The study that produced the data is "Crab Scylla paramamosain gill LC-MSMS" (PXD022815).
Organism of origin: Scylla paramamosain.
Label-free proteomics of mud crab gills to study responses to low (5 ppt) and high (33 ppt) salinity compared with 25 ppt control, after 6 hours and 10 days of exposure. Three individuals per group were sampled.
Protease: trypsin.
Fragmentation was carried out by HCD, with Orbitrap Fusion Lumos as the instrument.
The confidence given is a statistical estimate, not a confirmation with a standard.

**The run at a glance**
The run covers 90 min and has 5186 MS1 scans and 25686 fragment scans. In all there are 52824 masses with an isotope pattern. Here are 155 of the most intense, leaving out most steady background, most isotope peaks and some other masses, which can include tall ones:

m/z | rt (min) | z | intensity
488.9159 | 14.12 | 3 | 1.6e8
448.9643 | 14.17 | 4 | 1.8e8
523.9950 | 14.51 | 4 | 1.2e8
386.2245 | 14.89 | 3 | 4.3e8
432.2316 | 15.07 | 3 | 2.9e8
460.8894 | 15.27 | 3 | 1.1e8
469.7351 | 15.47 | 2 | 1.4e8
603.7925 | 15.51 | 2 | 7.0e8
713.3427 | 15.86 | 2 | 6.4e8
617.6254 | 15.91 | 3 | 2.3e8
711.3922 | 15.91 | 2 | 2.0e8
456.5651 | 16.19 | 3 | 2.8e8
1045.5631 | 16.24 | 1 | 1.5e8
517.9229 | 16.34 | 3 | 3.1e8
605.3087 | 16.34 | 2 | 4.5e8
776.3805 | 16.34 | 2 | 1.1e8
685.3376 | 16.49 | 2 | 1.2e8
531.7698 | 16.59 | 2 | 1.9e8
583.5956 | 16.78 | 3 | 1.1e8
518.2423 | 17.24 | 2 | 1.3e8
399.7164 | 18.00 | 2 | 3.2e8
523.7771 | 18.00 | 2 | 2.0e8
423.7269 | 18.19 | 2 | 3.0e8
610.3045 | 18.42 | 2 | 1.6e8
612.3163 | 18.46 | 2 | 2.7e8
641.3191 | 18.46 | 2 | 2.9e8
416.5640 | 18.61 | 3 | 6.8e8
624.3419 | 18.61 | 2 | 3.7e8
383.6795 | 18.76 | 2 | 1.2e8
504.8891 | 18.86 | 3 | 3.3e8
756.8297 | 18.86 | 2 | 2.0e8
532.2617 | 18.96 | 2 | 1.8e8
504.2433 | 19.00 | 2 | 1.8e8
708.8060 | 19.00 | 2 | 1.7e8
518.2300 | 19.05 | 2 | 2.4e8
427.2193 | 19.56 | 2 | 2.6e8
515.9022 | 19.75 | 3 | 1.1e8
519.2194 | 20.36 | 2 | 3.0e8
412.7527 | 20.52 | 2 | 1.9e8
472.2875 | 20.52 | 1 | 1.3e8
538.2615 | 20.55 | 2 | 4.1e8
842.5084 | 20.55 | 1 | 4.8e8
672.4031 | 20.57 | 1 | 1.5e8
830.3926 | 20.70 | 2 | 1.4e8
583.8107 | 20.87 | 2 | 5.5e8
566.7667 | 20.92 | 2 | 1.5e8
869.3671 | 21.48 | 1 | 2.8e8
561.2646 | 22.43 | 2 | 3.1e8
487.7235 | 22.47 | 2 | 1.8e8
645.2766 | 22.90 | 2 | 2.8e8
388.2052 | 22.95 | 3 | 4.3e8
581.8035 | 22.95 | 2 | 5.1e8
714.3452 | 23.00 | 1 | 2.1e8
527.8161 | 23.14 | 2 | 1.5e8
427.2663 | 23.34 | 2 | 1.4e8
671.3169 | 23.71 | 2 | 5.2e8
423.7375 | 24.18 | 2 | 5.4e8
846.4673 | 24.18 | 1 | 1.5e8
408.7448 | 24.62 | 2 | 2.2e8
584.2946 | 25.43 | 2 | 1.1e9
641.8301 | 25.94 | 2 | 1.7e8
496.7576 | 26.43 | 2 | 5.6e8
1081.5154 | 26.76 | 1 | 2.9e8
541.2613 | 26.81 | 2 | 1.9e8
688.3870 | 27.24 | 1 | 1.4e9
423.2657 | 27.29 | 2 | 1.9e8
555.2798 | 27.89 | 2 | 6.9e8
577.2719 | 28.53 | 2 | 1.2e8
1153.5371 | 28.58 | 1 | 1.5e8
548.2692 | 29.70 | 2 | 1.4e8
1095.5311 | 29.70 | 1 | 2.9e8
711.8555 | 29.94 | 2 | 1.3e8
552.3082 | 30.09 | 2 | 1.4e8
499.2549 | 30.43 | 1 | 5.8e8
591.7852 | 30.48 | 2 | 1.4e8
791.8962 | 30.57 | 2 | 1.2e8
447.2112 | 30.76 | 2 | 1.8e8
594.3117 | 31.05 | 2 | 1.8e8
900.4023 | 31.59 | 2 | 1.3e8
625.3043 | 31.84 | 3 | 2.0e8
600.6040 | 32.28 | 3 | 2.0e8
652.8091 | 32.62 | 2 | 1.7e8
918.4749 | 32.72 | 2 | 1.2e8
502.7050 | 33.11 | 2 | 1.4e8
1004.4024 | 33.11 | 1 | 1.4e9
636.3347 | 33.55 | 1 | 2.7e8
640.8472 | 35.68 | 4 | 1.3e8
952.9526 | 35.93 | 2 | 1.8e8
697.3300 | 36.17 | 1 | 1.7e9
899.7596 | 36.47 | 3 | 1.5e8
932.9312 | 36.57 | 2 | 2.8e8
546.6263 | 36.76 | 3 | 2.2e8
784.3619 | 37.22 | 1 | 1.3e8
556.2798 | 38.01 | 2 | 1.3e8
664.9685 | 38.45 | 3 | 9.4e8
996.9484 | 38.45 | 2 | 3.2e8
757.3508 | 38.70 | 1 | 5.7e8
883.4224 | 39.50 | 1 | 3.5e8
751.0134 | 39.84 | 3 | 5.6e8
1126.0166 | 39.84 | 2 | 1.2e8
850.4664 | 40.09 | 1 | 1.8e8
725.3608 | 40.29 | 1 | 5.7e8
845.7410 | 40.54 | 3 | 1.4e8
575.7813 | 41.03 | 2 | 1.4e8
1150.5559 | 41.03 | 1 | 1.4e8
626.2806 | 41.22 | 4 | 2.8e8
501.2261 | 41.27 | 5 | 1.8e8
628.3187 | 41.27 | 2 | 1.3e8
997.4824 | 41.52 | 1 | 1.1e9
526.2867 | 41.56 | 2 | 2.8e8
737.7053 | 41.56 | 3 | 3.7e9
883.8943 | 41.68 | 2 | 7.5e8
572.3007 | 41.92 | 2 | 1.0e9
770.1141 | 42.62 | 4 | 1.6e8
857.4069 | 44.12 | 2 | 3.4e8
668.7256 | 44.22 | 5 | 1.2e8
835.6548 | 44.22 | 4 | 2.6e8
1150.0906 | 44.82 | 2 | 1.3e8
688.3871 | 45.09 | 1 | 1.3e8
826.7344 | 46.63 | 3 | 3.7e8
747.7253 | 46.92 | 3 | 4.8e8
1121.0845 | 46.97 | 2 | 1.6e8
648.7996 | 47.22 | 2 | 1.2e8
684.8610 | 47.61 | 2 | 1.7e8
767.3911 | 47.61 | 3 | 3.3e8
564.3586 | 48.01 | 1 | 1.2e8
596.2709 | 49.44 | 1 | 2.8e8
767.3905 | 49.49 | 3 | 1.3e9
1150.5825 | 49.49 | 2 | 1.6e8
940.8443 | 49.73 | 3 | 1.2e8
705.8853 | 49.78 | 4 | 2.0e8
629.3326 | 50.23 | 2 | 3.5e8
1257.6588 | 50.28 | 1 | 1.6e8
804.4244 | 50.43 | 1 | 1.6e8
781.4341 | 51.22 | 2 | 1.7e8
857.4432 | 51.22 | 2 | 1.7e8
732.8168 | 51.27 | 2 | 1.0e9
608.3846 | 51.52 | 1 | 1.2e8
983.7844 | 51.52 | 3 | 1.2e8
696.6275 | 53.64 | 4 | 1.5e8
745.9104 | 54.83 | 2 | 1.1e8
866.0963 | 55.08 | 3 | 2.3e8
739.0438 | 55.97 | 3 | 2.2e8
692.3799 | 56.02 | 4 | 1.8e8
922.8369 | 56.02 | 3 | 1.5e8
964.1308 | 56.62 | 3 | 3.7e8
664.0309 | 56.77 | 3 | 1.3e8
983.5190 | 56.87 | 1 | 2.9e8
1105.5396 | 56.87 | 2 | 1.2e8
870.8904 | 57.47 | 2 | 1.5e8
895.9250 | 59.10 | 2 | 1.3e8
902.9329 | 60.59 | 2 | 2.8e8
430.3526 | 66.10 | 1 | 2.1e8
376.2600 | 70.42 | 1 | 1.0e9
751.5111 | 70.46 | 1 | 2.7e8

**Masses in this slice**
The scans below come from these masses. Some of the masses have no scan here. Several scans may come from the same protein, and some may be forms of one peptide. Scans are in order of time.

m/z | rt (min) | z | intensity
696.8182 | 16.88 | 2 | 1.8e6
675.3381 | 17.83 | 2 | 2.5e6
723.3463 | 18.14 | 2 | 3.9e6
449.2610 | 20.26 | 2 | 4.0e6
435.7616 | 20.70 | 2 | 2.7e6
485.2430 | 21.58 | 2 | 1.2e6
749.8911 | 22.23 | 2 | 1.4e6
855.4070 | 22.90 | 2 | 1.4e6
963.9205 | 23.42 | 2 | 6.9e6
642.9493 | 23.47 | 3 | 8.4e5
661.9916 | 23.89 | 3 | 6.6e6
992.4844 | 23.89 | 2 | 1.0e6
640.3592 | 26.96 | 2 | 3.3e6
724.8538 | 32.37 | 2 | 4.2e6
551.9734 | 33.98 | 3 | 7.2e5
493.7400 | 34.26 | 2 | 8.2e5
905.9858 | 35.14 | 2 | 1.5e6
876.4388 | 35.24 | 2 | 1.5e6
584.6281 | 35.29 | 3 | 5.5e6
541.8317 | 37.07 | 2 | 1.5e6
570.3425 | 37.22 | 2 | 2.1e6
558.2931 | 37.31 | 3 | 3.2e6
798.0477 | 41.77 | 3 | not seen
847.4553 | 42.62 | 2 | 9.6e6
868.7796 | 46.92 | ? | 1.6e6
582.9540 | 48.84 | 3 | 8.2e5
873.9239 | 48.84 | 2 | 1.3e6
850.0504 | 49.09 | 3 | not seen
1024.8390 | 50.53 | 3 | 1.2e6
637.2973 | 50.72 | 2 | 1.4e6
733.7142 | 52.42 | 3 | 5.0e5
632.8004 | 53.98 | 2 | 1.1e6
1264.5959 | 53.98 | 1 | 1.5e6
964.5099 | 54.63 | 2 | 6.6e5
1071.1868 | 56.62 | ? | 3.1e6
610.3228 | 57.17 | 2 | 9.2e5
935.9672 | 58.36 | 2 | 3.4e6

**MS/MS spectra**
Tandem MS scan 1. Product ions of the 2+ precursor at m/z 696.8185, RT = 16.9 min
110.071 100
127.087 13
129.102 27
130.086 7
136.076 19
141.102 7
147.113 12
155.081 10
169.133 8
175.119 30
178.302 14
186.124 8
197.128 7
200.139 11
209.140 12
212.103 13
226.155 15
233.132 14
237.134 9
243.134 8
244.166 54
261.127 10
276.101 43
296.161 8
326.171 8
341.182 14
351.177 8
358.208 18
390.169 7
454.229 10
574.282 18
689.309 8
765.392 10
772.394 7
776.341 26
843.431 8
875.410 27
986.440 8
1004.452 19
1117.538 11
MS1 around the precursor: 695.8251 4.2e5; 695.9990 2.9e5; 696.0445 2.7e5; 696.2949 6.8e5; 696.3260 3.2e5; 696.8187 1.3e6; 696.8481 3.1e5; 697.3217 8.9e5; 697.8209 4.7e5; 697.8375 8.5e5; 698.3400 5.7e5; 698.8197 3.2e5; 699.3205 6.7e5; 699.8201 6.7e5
Labelled peaks:
147.11: y1
244.17: y2
358.21: y3
574.28: y5
689.31: y6
776.34: y7
875.41: y8
1004.45: y9
1117.54: y10
276.10: b3
129.10: y1-H2O
130.09: y1-NH3
226.16: y2-H2O
341.18: y3-NH3
986.44: y9-H2O
212.10: b3-CH4SO
454.23: b5-CH4SO
390.17: int. M[Oxidation]LE
Top hit: GAM[Oxidation]LEVSDTDNPK (0.99)
Protein: Carbonic anhydrase (O3P69_006338, A0AAW0U2T6)

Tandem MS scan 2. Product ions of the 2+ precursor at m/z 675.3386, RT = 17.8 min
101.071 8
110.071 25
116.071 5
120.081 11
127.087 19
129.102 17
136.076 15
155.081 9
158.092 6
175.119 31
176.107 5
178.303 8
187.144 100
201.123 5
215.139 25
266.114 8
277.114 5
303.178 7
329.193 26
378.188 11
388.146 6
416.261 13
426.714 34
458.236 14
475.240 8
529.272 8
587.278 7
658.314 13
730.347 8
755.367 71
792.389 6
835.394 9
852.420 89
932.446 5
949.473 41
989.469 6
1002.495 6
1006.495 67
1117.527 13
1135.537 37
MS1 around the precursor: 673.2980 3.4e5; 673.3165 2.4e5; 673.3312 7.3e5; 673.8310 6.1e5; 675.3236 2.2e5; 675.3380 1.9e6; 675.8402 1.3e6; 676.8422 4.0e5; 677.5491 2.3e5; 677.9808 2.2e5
Labelled peaks:
175.12: y1
329.19: y3
458.24: y4
587.28: y5
658.31: y6
755.37: y7
378.19: y7^2
852.42: y8
426.71: y8^2
949.47: y9
475.24: y9^2
1006.50: y10
1135.54: y11
215.14: b2
158.09: y1-NH3
835.39: y8-NH3
932.45: y9-NH3
989.47: y10-NH3
1117.53: y11-H2O
187.14: a2
127.09: int. GP-CO
155.08: int. GP
Top hit: TLEGPPPAEEGPR (0.99)
Protein: Sm protein B (O3P69_005576, A0AAW0U874)

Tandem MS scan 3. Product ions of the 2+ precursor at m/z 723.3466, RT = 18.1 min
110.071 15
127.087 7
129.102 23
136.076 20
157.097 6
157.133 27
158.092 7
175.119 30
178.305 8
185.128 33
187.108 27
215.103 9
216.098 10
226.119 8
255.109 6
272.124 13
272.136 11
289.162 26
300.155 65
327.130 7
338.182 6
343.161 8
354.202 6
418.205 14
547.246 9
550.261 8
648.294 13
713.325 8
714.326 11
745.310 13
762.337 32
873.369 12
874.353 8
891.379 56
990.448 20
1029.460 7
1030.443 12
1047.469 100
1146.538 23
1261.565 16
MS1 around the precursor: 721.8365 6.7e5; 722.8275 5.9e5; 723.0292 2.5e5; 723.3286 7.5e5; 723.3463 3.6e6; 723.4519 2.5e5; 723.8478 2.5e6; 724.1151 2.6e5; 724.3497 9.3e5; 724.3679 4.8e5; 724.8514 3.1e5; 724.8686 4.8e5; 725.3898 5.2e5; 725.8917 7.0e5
Labelled peaks:
175.12: y1
289.16: y2
418.21: y3
547.25: y4
648.29: y5
762.34: y6
891.38: y7
990.45: y8
1047.47: y9
1146.54: y10
1261.57: y11
185.13: b2
300.16: b3
158.09: y1-NH3
272.14: y2-NH3
745.31: y6-NH3
873.37: y7-H2O
874.35: y7-NH3
1029.46: y9-H2O
1030.44: y9-NH3
157.13: a2
129.10: int. VG-CO
157.10: int. VG
187.11: int. DV-CO
215.10: int. DV
216.10: int. NT
272.12: int. DVG
343.16: int. VEN
Top hit: LADVGVENTEENR (0.99)
Protein: Fructose-bisphosphate aldolase (O3P69_001660, A0AAW0UZ95)

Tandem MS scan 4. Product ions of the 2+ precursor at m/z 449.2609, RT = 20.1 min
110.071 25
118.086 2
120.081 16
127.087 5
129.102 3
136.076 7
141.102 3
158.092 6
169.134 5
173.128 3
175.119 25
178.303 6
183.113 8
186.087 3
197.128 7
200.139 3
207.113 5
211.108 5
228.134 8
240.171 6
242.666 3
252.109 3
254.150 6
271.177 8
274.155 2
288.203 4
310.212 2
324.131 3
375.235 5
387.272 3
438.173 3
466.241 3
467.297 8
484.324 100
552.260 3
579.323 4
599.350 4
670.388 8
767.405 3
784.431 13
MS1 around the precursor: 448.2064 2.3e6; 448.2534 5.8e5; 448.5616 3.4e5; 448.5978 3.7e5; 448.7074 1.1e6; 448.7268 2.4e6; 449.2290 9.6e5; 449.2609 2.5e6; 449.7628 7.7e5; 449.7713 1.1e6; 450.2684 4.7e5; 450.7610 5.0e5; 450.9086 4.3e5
Labelled peaks:
175.12: y1
288.20: y2
387.27: y3
484.32: y4
242.67: y4^2
599.35: y5
670.39: y6
784.43: y7
228.13: b2
158.09: y1-NH3
467.30: y4-NH3
767.41: y7-NH3
211.11: b2-NH3
200.14: a2
271.18: a3
169.13: int. PV-CO
186.09: int. NA
197.13: int. PV
310.21: int. PVL
Top hit: INADPVLR (0.99)
Protein: Juvenile hormone binding protein 2 (JHBP2, A0A856NVJ5)

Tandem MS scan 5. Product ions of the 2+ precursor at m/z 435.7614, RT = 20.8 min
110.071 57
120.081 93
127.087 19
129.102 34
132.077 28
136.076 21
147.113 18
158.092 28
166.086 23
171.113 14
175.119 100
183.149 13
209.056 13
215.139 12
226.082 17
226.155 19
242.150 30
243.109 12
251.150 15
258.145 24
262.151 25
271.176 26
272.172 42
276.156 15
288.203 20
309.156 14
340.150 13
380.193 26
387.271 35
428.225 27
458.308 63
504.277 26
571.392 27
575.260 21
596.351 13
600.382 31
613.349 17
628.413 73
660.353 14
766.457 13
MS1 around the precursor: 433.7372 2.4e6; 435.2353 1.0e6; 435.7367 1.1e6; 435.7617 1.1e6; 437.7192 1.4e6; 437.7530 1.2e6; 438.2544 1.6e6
Labelled peaks:
175.12: y1
288.20: y2
387.27: y3
458.31: y4
571.39: y5
628.41: y6
243.11: b2
158.09: y1-NH3
271.18: y2-NH3
226.08: b2-NH3
242.15: int. GLA
Top hit: NQGLAVLR (0.99)
Protein: Nidogen (O3P69_001683, A0AAW0V3S5)

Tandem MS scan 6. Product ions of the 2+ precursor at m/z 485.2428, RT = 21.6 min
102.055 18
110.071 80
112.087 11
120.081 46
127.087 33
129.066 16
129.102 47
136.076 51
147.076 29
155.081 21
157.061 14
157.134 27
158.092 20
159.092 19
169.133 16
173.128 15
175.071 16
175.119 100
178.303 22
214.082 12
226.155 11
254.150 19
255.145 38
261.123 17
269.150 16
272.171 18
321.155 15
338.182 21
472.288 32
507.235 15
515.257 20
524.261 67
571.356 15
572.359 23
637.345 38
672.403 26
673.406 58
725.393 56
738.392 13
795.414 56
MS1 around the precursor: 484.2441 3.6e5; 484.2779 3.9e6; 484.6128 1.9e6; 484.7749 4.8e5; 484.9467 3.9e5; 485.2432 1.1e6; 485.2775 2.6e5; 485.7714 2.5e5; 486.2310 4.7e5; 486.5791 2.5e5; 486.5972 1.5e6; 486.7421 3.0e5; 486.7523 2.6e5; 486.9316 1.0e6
Labelled peaks:
175.12: y1
338.18: y2
524.26: y3
637.35: y4
738.39: y5
795.41: y6
175.07: b2
158.09: y1-NH3
321.16: y2-NH3
507.24: y3-NH3
157.06: b2-H2O
214.08: b3-H2O
147.08: a2
112.09: imm. R-NH3
136.08: imm. Y
159.09: imm. W
Top hit: SSGTIWYR (0.99)
Protein: Nidogen (O3P69_001683, A0AAW0V3S5)

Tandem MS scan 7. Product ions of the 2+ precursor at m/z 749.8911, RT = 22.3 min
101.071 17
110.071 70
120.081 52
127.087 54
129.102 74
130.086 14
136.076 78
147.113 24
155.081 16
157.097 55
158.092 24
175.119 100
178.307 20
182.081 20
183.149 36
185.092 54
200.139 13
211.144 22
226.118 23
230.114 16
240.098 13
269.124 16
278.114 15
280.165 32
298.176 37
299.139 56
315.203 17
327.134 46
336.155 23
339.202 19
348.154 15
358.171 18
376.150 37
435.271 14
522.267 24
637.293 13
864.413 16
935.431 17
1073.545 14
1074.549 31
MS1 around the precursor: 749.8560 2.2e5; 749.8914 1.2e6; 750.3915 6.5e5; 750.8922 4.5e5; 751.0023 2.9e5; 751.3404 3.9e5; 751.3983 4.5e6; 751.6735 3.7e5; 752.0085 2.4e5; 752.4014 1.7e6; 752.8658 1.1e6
Labelled peaks:
147.11: y1
1073.55: y9
185.09: b2
298.18: b3
129.10: y1-H2O
130.09: y1-NH3
280.17: b3-H2O
157.10: a2
101.07: imm. Q
Top hit: SPLQPLTQQETEK (0.90)
Protein: 4-hydroxy-2-oxoglutarate aldolase, mitochondrial (O3P69_000926, A0AAW0USC0)

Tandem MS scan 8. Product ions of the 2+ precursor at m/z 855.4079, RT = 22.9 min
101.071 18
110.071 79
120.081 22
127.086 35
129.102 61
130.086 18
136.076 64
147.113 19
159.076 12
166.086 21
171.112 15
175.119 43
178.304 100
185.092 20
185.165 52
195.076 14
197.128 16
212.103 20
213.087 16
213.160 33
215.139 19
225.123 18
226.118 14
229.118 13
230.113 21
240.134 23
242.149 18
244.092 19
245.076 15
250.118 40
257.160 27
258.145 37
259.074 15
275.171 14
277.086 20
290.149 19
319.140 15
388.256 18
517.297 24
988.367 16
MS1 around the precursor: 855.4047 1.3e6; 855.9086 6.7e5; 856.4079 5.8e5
Labelled peaks:
147.11: y1
275.17: y2
388.26: y3
517.30: y4
213.16: b2
129.10: y1-H2O
130.09: y1-NH3
257.16: y2-H2O
258.15: y2-NH3
185.17: a2
101.07: imm. Q
Top hit: LVM[Oxidation]ENDM[Oxidation]SAAVELQK (0.90)
Protein: 4-hydroxy-2-oxoglutarate aldolase, mitochondrial (O3P69_000926, A0AAW0USC0)

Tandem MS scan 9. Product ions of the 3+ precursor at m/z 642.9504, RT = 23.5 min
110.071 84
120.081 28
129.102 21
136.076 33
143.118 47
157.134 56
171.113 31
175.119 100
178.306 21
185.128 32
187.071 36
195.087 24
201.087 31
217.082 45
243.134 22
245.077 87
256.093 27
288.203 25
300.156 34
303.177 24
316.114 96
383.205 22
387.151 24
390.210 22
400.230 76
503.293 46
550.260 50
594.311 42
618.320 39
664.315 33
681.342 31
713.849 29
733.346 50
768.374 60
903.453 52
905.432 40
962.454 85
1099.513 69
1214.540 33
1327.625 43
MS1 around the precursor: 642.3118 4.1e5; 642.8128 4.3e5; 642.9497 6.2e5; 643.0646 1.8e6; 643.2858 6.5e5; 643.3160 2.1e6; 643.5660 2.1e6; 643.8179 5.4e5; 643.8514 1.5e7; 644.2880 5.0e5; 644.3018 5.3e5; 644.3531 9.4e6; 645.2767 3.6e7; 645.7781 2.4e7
Labelled peaks:
175.12: y1
303.18: y2
390.21: y3
503.29: y4
618.32: y5
733.35: y6
903.45: y8
Top hit: M[Oxidation]GSEGESTTQGLDDLSQR (0.90)
Protein: Fructose-bisphosphate aldolase (O3P69_001660, A0AAW0UZ95)

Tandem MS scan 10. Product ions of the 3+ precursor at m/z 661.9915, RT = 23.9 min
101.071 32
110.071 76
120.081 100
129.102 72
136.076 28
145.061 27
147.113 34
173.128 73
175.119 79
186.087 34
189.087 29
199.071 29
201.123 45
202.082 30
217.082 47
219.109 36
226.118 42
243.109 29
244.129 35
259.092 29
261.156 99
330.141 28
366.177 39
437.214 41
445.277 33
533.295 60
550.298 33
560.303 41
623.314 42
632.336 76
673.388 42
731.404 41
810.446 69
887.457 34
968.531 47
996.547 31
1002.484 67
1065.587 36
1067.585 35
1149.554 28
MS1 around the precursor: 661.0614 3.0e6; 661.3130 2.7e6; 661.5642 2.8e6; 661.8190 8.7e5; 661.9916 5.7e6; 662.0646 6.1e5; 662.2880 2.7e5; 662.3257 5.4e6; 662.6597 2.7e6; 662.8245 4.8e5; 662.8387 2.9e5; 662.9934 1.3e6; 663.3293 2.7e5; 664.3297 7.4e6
Labelled peaks:
147.11: y1
261.16: y2
445.28: y4
560.30: y5
673.39: y6
810.45: y7
996.55: y9
1067.59: y10
201.12: b2
129.10: y1-H2O
244.13: y2-NH3
173.13: a2
202.08: int. SGG
243.11: int. GGQ
330.14: int. SGGQ
366.18: int. HLD
437.21: int. HLDA
101.07: imm. Q
110.07: imm. H
Top hit: LSGGQSEEEASVHLDAINK (0.99)
Protein: Fructose-bisphosphate aldolase (O3P69_001660, A0AAW0UZ95)

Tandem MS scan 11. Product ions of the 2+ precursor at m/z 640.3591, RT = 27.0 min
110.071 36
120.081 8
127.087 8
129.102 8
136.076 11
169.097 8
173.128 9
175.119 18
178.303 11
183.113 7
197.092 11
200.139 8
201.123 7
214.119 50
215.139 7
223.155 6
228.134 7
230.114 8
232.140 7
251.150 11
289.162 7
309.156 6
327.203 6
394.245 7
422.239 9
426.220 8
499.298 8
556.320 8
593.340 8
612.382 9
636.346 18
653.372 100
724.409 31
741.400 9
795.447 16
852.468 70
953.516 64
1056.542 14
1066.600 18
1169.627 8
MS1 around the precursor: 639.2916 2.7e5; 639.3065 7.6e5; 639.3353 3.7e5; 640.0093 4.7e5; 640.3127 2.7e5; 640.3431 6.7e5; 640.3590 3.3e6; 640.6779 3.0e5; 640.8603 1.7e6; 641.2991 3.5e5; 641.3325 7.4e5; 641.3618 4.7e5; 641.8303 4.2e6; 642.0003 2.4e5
Labelled peaks:
175.12: y1
232.14: y2
499.30: y5
556.32: y6
653.37: y7
795.45: y9
852.47: y10
953.52: y11
1066.60: y12
214.12: b2
327.20: b3
636.35: y7-NH3
197.09: b2-NH3
169.10: int. AP
200.14: int. NL-CO
215.14: int. LT
228.13: int. NL
230.11: int. TGA
309.16: int. PGPG
422.24: int. PGPGI
Top hit: VNLTGAAPGPGIGR (0.99)
Protein: Sm protein B (O3P69_005576, A0AAW0U874)

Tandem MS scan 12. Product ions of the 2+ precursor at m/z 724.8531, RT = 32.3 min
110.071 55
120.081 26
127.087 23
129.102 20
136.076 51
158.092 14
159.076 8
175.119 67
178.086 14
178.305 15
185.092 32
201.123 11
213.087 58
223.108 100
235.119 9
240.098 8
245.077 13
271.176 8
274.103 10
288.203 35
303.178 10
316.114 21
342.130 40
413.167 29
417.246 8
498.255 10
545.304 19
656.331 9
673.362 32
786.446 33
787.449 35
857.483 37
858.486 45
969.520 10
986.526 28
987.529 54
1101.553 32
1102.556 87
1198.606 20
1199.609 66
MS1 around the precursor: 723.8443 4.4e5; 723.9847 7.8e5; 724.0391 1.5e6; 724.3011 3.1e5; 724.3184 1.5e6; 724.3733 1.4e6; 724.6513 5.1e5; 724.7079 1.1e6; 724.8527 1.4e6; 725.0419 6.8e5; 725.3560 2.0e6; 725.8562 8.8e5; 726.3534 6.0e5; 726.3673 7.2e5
Labelled peaks:
175.12: y1
288.20: y2
417.25: y3
545.30: y4
673.36: y5
786.45: y6
857.48: y7
986.53: y8
1101.55: y9
1198.61: y10
158.09: y1-NH3
271.18: y2-NH3
656.33: y5-NH3
223.11: a2
185.09: int. PD-CO
213.09: int. PD
245.08: int. DE
316.11: int. DEA
342.13: int. PDE
413.17: int. PDEA
136.08: imm. Y
Top hit: SYPDEALQQELR (0.99)
Protein: Fructose-bisphosphate aldolase (O3P69_001660, A0AAW0UZ95)

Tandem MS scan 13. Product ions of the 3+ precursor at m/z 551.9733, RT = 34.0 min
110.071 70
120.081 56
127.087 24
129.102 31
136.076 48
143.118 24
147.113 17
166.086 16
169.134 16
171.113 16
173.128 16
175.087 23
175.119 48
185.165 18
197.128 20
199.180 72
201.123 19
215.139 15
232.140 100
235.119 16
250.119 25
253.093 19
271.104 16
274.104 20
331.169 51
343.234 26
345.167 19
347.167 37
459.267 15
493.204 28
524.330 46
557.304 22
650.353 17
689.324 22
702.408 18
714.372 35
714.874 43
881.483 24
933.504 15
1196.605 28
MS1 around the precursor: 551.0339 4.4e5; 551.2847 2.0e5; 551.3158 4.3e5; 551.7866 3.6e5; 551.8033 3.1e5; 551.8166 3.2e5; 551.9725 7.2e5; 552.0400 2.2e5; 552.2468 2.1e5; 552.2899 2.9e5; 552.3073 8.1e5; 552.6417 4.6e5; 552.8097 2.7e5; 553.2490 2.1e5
Labelled peaks:
175.12: y1
232.14: y2
347.17: y3
557.30: y5
881.48: y8
714.37: y12^2
199.18: a2
650.35: int. PVQPLN[Deamidated]
120.08: imm. F
714.87: y12^2 13C
Top hit: LIENFRPVQPLN[Deamidated]GR (0.80)
Protein: Carbonic anhydrase (O3P69_006338, A0AAW0U2T6), if the peptide is right

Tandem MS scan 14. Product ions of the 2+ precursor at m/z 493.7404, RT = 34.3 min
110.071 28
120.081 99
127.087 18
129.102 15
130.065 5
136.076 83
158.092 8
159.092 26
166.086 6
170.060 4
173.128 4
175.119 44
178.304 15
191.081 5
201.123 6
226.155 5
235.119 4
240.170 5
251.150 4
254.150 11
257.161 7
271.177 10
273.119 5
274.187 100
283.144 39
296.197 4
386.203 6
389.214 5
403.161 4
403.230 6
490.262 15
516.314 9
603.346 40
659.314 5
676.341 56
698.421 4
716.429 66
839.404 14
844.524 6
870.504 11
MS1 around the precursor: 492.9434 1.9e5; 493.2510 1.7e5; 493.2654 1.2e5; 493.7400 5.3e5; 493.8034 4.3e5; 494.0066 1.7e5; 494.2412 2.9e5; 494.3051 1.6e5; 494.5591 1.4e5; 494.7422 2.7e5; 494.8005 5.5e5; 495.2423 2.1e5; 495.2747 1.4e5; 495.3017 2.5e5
Labelled peaks:
175.12: y1
274.19: y2
389.21: y3
490.26: y4
676.34: y5
839.40: y6
158.09: y1-NH3
257.16: y2-NH3
659.31: y5-NH3
283.14: a2
403.16: int. WTD
120.08: imm. F
136.08: imm. Y
159.09: imm. W
Top hit: FYWTDVR (0.98)
Protein: Nidogen (O3P69_001683, A0AAW0V3S5)

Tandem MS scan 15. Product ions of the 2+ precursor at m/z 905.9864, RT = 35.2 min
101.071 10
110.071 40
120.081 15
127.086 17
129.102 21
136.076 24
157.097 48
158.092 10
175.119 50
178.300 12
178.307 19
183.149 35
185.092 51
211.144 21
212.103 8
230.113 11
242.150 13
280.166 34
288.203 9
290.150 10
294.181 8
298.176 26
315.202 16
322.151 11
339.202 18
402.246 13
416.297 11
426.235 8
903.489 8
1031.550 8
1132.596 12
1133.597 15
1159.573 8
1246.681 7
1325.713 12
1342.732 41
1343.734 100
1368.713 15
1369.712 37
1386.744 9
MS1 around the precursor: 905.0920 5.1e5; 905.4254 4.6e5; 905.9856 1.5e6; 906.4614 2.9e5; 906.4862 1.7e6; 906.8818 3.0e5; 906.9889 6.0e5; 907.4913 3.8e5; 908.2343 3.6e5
Labelled peaks: -
Top hit: unidentified

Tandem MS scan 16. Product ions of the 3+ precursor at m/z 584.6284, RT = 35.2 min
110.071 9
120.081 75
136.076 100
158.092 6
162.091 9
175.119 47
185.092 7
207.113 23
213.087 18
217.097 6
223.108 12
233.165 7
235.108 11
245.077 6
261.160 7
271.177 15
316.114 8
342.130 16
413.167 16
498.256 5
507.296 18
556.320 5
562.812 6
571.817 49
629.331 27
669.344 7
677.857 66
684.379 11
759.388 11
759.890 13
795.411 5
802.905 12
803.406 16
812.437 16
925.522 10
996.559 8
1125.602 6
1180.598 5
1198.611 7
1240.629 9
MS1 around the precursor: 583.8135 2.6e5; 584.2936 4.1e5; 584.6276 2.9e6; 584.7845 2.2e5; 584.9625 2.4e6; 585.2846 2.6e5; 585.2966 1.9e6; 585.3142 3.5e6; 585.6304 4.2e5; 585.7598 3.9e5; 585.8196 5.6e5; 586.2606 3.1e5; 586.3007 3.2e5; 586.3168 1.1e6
Labelled peaks:
175.12: y1
507.30: y8^2
571.82: y9^2
629.33: y10^2
677.86: y11^2
759.39: y12^2
802.91: y13^2
235.11: b2
158.09: y1-NH3
556.32: y4-NH3
684.38: y5-NH3
812.44: y6-NH3
925.52: y7-NH3
996.56: y8-NH3
1125.60: y9-NH3
562.81: y9-H2O^2
1240.63: y10-NH3
669.34: y11-NH3^2
217.10: b2-H2O
207.11: a2
185.09: int. PD-CO
213.09: int. PD
245.08: int. DE
316.11: int. DEA
342.13: int. PDE
413.17: int. PDEA
120.08: imm. F
136.08: imm. Y
759.89: y12^2 13C
803.41: y13^2 13C
Top hit: FSYPDEALQQELRR (0.99)
Protein: Fructose-bisphosphate aldolase (O3P69_001660, A0AAW0UZ95)

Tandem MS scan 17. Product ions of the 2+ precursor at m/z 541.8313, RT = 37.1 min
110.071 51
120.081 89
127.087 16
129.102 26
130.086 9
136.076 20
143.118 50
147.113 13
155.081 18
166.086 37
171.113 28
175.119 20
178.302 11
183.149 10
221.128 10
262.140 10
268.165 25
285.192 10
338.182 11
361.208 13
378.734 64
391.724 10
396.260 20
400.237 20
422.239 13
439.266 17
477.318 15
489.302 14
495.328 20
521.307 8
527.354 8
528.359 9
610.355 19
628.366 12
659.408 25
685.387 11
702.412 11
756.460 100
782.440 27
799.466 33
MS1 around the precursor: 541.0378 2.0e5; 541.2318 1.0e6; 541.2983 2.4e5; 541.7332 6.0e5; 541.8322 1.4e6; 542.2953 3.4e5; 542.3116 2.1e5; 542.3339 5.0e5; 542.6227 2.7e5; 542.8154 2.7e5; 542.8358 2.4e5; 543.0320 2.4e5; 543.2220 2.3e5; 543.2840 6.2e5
Labelled peaks:
147.11: y1
262.14: y2
361.21: y3
702.41: y6
799.47: y7
400.24: y7^2
171.11: b2
129.10: y1-H2O
130.09: y1-NH3
628.37: y5-NH3
685.39: y6-NH3
782.44: y7-NH3
391.72: y7-NH3^2
143.12: a2
268.17: int. IPG
439.27: int. PGIK[Carbamyl]
Top hit: GIIPGIK[Carbamyl]VDK (0.65)
Protein: Fructose-bisphosphate aldolase (O3P69_001660, A0AAW0UZ95), if the peptide is right

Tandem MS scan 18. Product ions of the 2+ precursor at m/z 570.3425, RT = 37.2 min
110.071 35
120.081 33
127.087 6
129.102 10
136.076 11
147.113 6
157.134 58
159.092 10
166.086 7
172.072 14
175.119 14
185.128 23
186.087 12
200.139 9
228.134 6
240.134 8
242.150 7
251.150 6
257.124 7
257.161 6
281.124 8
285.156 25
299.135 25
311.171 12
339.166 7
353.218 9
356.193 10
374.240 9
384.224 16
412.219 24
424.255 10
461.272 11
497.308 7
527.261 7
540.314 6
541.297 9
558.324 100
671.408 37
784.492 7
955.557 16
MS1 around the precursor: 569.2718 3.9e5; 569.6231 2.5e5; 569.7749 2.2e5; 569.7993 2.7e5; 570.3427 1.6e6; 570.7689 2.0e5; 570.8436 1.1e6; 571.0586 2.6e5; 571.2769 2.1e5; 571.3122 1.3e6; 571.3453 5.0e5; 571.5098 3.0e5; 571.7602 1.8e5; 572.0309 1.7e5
Labelled peaks:
147.11: y1
374.24: y3
461.27: y4
558.32: y5
671.41: y6
784.49: y7
955.56: y9
185.13: b2
242.15: b3
356.19: b4
129.10: y1-H2O
540.31: y5-H2O
541.30: y5-NH3
339.17: b4-NH3
157.13: a2
172.07: int. GN
200.14: int. NI-CO
228.13: int. NI
281.12: int. PSN-H2O
285.16: int. LGN
299.14: int. PSN
412.22: int. LPSN
Top hit: ALGNILPSNLK (0.99)
Protein: Carbonic anhydrase (O3P69_006338, A0AAW0U2T6)

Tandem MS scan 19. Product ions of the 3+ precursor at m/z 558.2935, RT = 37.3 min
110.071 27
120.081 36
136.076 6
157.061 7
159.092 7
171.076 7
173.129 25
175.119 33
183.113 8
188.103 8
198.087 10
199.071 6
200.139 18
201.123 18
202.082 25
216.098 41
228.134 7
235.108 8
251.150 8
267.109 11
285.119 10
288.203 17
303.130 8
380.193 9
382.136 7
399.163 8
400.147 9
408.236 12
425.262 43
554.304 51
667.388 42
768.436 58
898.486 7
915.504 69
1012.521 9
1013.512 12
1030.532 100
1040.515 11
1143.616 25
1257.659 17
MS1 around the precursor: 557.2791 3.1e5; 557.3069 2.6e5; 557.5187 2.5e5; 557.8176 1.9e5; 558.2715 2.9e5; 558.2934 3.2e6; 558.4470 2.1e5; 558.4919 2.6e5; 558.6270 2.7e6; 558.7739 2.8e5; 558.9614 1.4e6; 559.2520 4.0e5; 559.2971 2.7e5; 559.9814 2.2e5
Labelled peaks:
175.12: y1
288.20: y2
425.26: y3
554.30: y4
667.39: y5
768.44: y6
915.50: y7
1030.53: y8
1143.62: y9
1257.66: y10
201.12: b2
408.24: y3-NH3
898.49: y7-NH3
1012.52: y8-H2O
1013.51: y8-NH3
183.11: b2-H2O
173.13: a2
188.10: int. NT-CO
198.09: int. NT-H2O
200.14: int. NI-CO
202.08: int. SN
216.10: int. NT
228.13: int. NI
251.15: int. HL
267.11: int. EH
285.12: int. SNT-H2O
303.13: int. SNT
380.19: int. IEH
110.07: imm. H
120.08: imm. F
Top hit: ISNTNIDFTIEHLR (0.99)
Protein: Juvenile hormone binding protein 2 (JHBP2, A0A856NVJ5)

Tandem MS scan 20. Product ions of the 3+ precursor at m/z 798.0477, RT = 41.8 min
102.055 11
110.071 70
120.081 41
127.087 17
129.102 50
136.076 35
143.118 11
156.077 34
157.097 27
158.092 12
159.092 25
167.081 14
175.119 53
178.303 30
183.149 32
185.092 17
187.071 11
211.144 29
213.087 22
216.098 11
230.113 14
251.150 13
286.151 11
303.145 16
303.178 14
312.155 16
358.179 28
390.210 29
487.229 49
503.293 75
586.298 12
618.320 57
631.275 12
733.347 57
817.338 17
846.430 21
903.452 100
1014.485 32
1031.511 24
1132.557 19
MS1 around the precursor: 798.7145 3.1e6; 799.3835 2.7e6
Relative to scan 9, this peptide measures about 465.29 Da heavier. Shared peaks include scan 9's y1, y2, y3, y4, y5, y6 and y8.
Labelled peaks:
175.12: y1
303.18: y2
390.21: y3
503.29: y4
618.32: y5
733.35: y6
846.43: y7
903.45: y8
1031.51: y9
1132.56: y10
157.10: b2
158.09: y1-NH3
286.15: y2-NH3
1014.49: y9-NH3
129.10: a2
183.15: int. PL-CO
187.07: int. EG
211.14: int. PL
216.10: int. SQ
230.11: int. TQ
358.18: int. PLM[Oxidation]
631.28: int. PLM[Oxidation]GSE
102.06: imm. E
Top hit: GVVPLM[Oxidation]GSEGESTTQGLDDLSQR (0.99)
Protein: Fructose-bisphosphate aldolase (O3P69_001660, A0AAW0UZ95)

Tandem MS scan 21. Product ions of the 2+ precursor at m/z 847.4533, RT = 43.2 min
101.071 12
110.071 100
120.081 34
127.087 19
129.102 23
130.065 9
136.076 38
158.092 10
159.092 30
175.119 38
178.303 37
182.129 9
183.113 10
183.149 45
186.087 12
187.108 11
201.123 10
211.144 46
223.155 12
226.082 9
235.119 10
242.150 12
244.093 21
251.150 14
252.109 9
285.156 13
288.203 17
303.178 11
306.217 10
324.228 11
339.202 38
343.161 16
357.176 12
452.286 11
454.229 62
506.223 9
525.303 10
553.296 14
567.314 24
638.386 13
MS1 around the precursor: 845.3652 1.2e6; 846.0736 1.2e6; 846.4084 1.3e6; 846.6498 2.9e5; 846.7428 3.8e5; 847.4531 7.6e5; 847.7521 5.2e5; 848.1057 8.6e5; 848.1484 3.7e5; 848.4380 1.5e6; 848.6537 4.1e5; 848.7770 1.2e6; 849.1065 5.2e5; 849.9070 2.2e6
Labelled peaks: -
Top hit: none found

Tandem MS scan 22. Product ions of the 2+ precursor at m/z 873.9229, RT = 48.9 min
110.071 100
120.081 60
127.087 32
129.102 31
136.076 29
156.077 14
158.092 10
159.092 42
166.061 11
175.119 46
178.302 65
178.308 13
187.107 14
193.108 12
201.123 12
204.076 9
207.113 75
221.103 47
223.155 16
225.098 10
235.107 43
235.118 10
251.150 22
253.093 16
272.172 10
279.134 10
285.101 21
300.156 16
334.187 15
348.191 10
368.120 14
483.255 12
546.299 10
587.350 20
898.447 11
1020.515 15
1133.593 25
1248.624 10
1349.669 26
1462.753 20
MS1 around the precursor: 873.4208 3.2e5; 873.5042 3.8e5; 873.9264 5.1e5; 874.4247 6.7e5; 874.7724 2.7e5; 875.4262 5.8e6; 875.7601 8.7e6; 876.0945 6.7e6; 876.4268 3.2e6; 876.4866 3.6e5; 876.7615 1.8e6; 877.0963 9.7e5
Labelled peaks:
175.12: y1
587.35: y5
1020.52: y9
1133.59: y10
1248.62: y11
1349.67: y12
1462.75: y13
285.10: b2
158.09: y1-NH3
221.10: b2-CH4SO
334.19: b3-CH4SO
110.07: imm. H
120.08: imm. F
Top hit: M[Oxidation]HLTDLFNGDEILGR (0.99)
Protein: Juvenile hormone binding protein 2 (JHBP2, A0A856NVJ5)

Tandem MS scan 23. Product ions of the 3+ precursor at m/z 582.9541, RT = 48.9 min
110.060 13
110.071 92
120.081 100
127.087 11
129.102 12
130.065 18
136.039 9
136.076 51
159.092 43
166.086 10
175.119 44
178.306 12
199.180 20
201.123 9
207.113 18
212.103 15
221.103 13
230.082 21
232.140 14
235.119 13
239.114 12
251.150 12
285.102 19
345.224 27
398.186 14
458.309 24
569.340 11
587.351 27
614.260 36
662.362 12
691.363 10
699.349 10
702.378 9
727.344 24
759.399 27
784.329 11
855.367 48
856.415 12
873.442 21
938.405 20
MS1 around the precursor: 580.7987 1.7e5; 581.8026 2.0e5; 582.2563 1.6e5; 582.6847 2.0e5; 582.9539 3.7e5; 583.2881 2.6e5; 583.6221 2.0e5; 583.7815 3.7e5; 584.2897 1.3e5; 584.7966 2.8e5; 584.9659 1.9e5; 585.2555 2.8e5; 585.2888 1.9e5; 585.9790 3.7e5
Same neutral mass as scan 22, at another charge and at about the same time. Shared peaks include scan 22's b2, y1 and y5.
Labelled peaks:
175.12: y1
232.14: y2
345.22: y3
458.31: y4
587.35: y5
702.38: y6
759.40: y7
873.44: y8
285.10: b2
398.19: b3
614.26: b5
727.34: b6
569.34: y5-H2O
221.10: b2-CH4SO
699.35: a6
251.15: int. HL
110.07: imm. H
120.08: imm. F
Top hit: M[Oxidation]HLTDLFNGDEILGR (0.99)
Protein: Juvenile hormone binding protein 2 (JHBP2, A0A856NVJ5)

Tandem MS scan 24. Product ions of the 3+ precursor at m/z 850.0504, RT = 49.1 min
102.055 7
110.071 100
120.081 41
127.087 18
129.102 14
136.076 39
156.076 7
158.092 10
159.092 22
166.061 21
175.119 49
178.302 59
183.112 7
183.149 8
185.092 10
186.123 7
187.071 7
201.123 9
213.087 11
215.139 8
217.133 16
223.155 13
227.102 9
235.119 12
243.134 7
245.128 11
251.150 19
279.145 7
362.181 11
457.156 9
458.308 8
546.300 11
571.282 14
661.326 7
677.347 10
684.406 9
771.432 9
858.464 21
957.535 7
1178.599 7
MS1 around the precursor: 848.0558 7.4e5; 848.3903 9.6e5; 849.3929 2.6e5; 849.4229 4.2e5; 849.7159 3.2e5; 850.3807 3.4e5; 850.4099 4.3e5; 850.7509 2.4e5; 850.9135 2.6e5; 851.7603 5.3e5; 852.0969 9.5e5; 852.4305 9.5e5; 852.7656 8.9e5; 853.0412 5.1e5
Labelled peaks:
175.12: y1
458.31: y4
684.41: y6
771.43: y7
858.46: y8
957.54: y9
158.09: y1-NH3
457.16: int. PDED
102.06: imm. E
136.08: imm. Y
Top hit: YGEDAGDSPLPDEDEVSSPEIGLR via the M+1 peak (0.90)
Protein: Nidogen (O3P69_001683, A0AAW0V3S5)

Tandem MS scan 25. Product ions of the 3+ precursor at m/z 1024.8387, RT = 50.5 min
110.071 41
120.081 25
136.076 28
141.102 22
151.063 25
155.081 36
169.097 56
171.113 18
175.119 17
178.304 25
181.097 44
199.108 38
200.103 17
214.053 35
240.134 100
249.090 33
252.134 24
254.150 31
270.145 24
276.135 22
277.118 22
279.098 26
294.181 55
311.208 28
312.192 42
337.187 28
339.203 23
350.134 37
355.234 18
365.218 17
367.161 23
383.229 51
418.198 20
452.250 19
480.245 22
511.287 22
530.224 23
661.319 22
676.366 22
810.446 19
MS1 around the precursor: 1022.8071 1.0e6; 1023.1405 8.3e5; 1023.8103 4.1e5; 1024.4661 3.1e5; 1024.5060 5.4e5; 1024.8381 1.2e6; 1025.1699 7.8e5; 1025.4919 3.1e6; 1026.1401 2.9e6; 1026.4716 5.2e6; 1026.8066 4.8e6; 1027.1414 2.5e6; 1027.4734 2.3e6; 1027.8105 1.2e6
Labelled peaks:
810.45: y7
249.09: b2
110.07: imm. H
120.08: imm. F
Top hit: TM[Oxidation]PAAVPGVTFLSGGQSEEEASVHLDAINK via the M+1 peak (0.35)
Protein: Fructose-bisphosphate aldolase (O3P69_001660, A0AAW0UZ95), if the peptide is right

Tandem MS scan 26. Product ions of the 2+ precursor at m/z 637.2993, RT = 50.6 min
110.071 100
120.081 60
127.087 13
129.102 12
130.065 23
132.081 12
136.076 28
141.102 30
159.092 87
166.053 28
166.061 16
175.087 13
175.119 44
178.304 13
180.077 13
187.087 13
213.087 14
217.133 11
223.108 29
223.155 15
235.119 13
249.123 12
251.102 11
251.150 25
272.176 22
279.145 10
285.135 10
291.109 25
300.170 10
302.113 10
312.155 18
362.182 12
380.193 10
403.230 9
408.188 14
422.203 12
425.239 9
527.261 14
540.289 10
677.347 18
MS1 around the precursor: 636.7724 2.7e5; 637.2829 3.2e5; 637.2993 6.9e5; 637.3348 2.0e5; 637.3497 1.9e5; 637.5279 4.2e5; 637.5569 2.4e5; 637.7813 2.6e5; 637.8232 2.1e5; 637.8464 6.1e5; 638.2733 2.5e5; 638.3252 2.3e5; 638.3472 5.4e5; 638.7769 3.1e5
Labelled peaks: -
Top hit: no reliable match

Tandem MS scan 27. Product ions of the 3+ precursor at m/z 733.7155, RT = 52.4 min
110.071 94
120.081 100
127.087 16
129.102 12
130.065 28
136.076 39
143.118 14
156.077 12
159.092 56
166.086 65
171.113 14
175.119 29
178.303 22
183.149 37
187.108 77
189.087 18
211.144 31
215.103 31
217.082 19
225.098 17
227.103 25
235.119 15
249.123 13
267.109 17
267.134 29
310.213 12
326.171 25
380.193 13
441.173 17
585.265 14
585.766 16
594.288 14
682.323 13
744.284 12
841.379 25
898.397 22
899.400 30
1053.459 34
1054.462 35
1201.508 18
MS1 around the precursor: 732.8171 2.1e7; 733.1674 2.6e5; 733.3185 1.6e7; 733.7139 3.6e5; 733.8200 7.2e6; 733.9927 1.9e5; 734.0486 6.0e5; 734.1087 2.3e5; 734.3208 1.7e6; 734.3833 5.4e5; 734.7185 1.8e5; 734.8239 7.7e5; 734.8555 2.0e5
Labelled peaks:
175.12: y1
841.38: y7
1053.46: y9
171.11: b2
143.12: a2
110.07: imm. H
1054.46: y9 13C
Top hit: GLVPIVEPEVLPDGEHDLDR (0.55)
Protein: Fructose-bisphosphate aldolase (O3P69_001660, A0AAW0UZ95), if the peptide is right

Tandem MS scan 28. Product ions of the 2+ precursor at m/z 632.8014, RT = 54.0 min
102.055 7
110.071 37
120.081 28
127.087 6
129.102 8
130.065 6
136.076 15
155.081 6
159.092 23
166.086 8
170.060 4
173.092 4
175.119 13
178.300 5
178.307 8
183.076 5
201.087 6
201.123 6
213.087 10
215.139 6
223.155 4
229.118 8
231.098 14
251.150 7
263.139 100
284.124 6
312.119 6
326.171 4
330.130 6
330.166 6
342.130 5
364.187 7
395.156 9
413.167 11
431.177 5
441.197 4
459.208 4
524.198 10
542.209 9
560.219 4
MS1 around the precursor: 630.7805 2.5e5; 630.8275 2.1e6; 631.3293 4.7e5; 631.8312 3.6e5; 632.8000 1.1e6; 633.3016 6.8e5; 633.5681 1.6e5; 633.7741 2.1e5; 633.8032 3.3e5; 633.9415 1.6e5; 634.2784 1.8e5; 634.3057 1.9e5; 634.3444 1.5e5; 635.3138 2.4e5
Labelled peaks:
166.09: y1
263.14: y2
364.19: y3
201.09: b2
330.13: b3
431.18: b4
560.22: b5
183.08: b2-H2O
312.12: b3-H2O
413.17: b4-H2O
542.21: b5-H2O
102.06: a1
173.09: a2
201.12: int. EV-CO
213.09: int. ET-H2O
215.14: int. IT
229.12: int. EV
231.10: int. ET
330.17: int. TEV
459.21: int. ETEV
120.08: imm. F
Top hit: EAETEVEITPF (0.99)
Protein: Carbonic anhydrase (O3P69_006338, A0AAW0U2T6)

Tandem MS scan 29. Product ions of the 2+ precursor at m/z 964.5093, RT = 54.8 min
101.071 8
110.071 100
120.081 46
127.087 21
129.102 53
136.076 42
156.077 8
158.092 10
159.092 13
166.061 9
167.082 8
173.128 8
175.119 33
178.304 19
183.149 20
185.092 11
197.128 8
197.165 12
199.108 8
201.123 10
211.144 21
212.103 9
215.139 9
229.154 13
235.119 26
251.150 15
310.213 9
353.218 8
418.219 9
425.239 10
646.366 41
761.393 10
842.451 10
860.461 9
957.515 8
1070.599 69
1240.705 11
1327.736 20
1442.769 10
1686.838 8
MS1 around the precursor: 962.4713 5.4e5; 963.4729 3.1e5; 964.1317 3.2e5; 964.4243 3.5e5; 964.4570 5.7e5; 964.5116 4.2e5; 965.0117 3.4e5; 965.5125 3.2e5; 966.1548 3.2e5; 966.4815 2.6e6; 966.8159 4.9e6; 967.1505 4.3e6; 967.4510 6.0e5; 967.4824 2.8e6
Labelled peaks:
229.15: y2
646.37: y5
761.39: y6
860.46: y7
1070.60: y9
1240.71: y11
1327.74: y12
1442.77: y13
1686.84: y15
211.14: y2-H2O
842.45: y7-H2O
353.22: b3-H2O
310.21: int. PLV
418.22: int. NFR
425.24: int. PLVD
120.08: imm. F
Top hit: KLEDDSGLPLVDNFRPL (0.99)
Protein: Carbonic anhydrase (O3P69_006338, A0AAW0U2T6)

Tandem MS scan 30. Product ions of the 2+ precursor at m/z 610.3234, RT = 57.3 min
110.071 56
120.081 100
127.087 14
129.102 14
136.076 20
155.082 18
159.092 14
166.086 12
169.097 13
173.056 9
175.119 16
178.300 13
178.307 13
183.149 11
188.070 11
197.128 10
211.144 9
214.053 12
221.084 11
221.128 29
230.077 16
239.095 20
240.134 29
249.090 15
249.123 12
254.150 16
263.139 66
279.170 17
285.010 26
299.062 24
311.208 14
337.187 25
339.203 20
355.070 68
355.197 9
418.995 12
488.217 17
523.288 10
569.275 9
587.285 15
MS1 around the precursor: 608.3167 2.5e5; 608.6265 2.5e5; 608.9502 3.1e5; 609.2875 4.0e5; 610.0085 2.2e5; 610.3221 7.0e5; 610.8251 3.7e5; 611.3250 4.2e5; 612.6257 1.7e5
Labelled peaks:
279.17: y2
249.09: b2
488.22: b5
587.29: b6
523.29: b6-CH4SO
569.28: b6-H2O
240.13: int. PAA
254.15: int. VPG
339.20: int. PAAV
355.20: int. PGVT
120.08: imm. F
Top hit: TM[Oxidation]PAAVPGVTFL (0.70)
Protein: Fructose-bisphosphate aldolase (O3P69_001660, A0AAW0UZ95), if the peptide is right

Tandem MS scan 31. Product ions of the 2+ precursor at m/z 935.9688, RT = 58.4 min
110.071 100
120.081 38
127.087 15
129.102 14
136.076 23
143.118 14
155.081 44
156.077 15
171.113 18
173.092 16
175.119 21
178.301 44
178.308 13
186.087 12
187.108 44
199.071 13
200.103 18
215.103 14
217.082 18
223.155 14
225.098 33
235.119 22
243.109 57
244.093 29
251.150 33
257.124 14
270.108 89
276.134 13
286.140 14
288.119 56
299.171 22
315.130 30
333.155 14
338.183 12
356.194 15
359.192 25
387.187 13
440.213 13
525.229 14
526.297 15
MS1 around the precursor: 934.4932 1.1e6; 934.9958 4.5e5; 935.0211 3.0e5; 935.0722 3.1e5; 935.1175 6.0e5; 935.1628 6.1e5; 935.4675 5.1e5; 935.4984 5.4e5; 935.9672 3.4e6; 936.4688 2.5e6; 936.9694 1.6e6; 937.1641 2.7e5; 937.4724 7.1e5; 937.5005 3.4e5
Labelled peaks:
243.11: y2
356.19: y3
526.30: y5
173.09: b2
288.12: b3
387.19: b4
225.10: y2-H2O
338.18: y3-H2O
155.08: b2-H2O
270.11: b3-H2O
440.21: b5-H2O
359.19: a4
143.12: int. VA-CO
171.11: int. VA
186.09: int. QG
187.11: int. DV-CO
199.07: int. TD-H2O
200.10: int. AQ
215.10: int. DV
217.08: int. TD
223.16: int. LH-CO
244.09: int. NE
251.15: int. LH
257.12: int. AQG
276.13: int. FQ
286.14: int. DVA
299.17: int. VAQ
315.13: int. NEA
333.16: int. FQG
110.07: imm. H
120.08: imm. F
Top hit: ATDVAQGINEAFQGILHS (0.85)
Protein: AP complex subunit beta (O3P69_017335, A0AAW0TVL5)

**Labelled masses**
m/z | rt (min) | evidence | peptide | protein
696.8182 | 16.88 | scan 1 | GAM[Oxidation]LEVSDTDNPK | Carbonic anhydrase (A0AAW0U2T6)
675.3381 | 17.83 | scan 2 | TLEGPPPAEEGPR | Sm protein B (A0AAW0U874)
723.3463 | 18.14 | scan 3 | LADVGVENTEENR | Fructose-bisphosphate aldolase (A0AAW0UZ95)
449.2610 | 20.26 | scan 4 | INADPVLR | JHBP2
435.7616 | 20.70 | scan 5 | NQGLAVLR | Nidogen (A0AAW0V3S5)
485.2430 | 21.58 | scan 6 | SSGTIWYR | Nidogen (A0AAW0V3S5)
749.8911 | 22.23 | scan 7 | SPLQPLTQQETEK | 4-hydroxy-2-oxoglutarate aldolase, mitochondrial (A0AAW0USC0)
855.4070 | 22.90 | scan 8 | LVM[Oxidation]ENDM[Oxidation]SAAVELQK | 4-hydroxy-2-oxoglutarate aldolase, mitochondrial (A0AAW0USC0)
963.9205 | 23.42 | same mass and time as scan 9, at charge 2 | M[Oxidation]GSEGESTTQGLDDLSQR | Fructose-bisphosphate aldolase (A0AAW0UZ95)
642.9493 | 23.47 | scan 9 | M[Oxidation]GSEGESTTQGLDDLSQR | Fructose-bisphosphate aldolase (A0AAW0UZ95)
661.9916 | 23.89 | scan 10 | LSGGQSEEEASVHLDAINK | Fructose-bisphosphate aldolase (A0AAW0UZ95)
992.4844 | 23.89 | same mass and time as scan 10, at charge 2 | LSGGQSEEEASVHLDAINK | Fructose-bisphosphate aldolase (A0AAW0UZ95)
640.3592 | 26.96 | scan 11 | VNLTGAAPGPGIGR | Sm protein B (A0AAW0U874)
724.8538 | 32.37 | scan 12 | SYPDEALQQELR | Fructose-bisphosphate aldolase (A0AAW0UZ95)
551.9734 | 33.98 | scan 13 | LIENFRPVQPLN[Deamidated]GR (uncertain) | Carbonic anhydrase (A0AAW0U2T6), if the peptide is right
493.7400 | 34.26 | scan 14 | FYWTDVR | Nidogen (A0AAW0V3S5)
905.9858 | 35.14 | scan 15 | unassigned | -
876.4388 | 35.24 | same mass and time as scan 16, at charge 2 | FSYPDEALQQELRR | Fructose-bisphosphate aldolase (A0AAW0UZ95)
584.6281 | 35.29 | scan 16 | FSYPDEALQQELRR | Fructose-bisphosphate aldolase (A0AAW0UZ95)
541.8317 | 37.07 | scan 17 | GIIPGIK[Carbamyl]VDK (uncertain) | Fructose-bisphosphate aldolase (A0AAW0UZ95), if the peptide is right
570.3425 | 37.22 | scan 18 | ALGNILPSNLK | Carbonic anhydrase (A0AAW0U2T6)
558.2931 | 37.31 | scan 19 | ISNTNIDFTIEHLR | JHBP2
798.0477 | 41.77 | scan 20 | GVVPLM[Oxidation]GSEGESTTQGLDDLSQR | Fructose-bisphosphate aldolase (A0AAW0UZ95)
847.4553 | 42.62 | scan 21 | unassigned | -
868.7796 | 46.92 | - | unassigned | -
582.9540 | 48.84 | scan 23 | M[Oxidation]HLTDLFNGDEILGR | JHBP2
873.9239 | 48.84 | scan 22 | M[Oxidation]HLTDLFNGDEILGR | JHBP2
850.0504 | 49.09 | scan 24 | YGEDAGDSPLPDEDEVSSPEIGLR via the M+1 peak | Nidogen (A0AAW0V3S5)
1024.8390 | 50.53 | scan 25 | TM[Oxidation]PAAVPGVTFLSGGQSEEEASVHLDAINK via the M+1 peak (only a guess) | Fructose-bisphosphate aldolase (A0AAW0UZ95), if the peptide is right
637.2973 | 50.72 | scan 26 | unassigned | -
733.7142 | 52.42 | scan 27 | GLVPIVEPEVLPDGEHDLDR (uncertain) | Fructose-bisphosphate aldolase (A0AAW0UZ95), if the peptide is right
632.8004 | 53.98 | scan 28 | EAETEVEITPF | Carbonic anhydrase (A0AAW0U2T6)
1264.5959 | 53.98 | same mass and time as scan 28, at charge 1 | EAETEVEITPF | Carbonic anhydrase (A0AAW0U2T6)
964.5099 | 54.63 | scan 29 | KLEDDSGLPLVDNFRPL | Carbonic anhydrase (A0AAW0U2T6)
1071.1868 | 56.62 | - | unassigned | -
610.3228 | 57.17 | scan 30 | TM[Oxidation]PAAVPGVTFL (uncertain) | Fructose-bisphosphate aldolase (A0AAW0UZ95), if the peptide is right
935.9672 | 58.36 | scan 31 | ATDVAQGINEAFQGILHS | AP complex subunit beta (A0AAW0TVL5)

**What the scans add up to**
- Scans 1, 18, 28 and 29: 4 peptides of Carbonic anhydrase (O3P69_006338, A0AAW0U2T6). These scans cover residues 593-605, 618-639 and 678-694 of its 725 residues. Scan 13 may belong here too.
- Scans 2 and 11: 2 peptides of Sm protein B (O3P69_005576, A0AAW0U874). These scans cover residues 182-208 of its 295 residues.
- Scans 3, 9, 10, 12, 16 and 20: 6 peptides of Fructose-bisphosphate aldolase (O3P69_001660, A0AAW0UZ95). These scans cover residues 5-18, 44-56, 112-134 and 271-289 of its 365 residues. Scans 17, 25, 27 and 30 may belong here too.
- Scans 4, 19, 22 and 23: 3 peptides of Juvenile hormone binding protein 2 (JHBP2, A0A856NVJ5). These scans cover residues 103-110 and 173-201 of its 250 residues.
- Scans 5, 6, 14 and 24: 4 peptides of Nidogen (O3P69_001683, A0AAW0V3S5). These scans cover residues 32-55, 108-115, 1287-1294 and 1327-1333 of its 1592 residues.
- Scans 7 and 8: 2 peptides of 4-hydroxy-2-oxoglutarate aldolase, mitochondrial (O3P69_000926, A0AAW0USC0). These scans cover residues 305-319 and 353-365 of its 376 residues.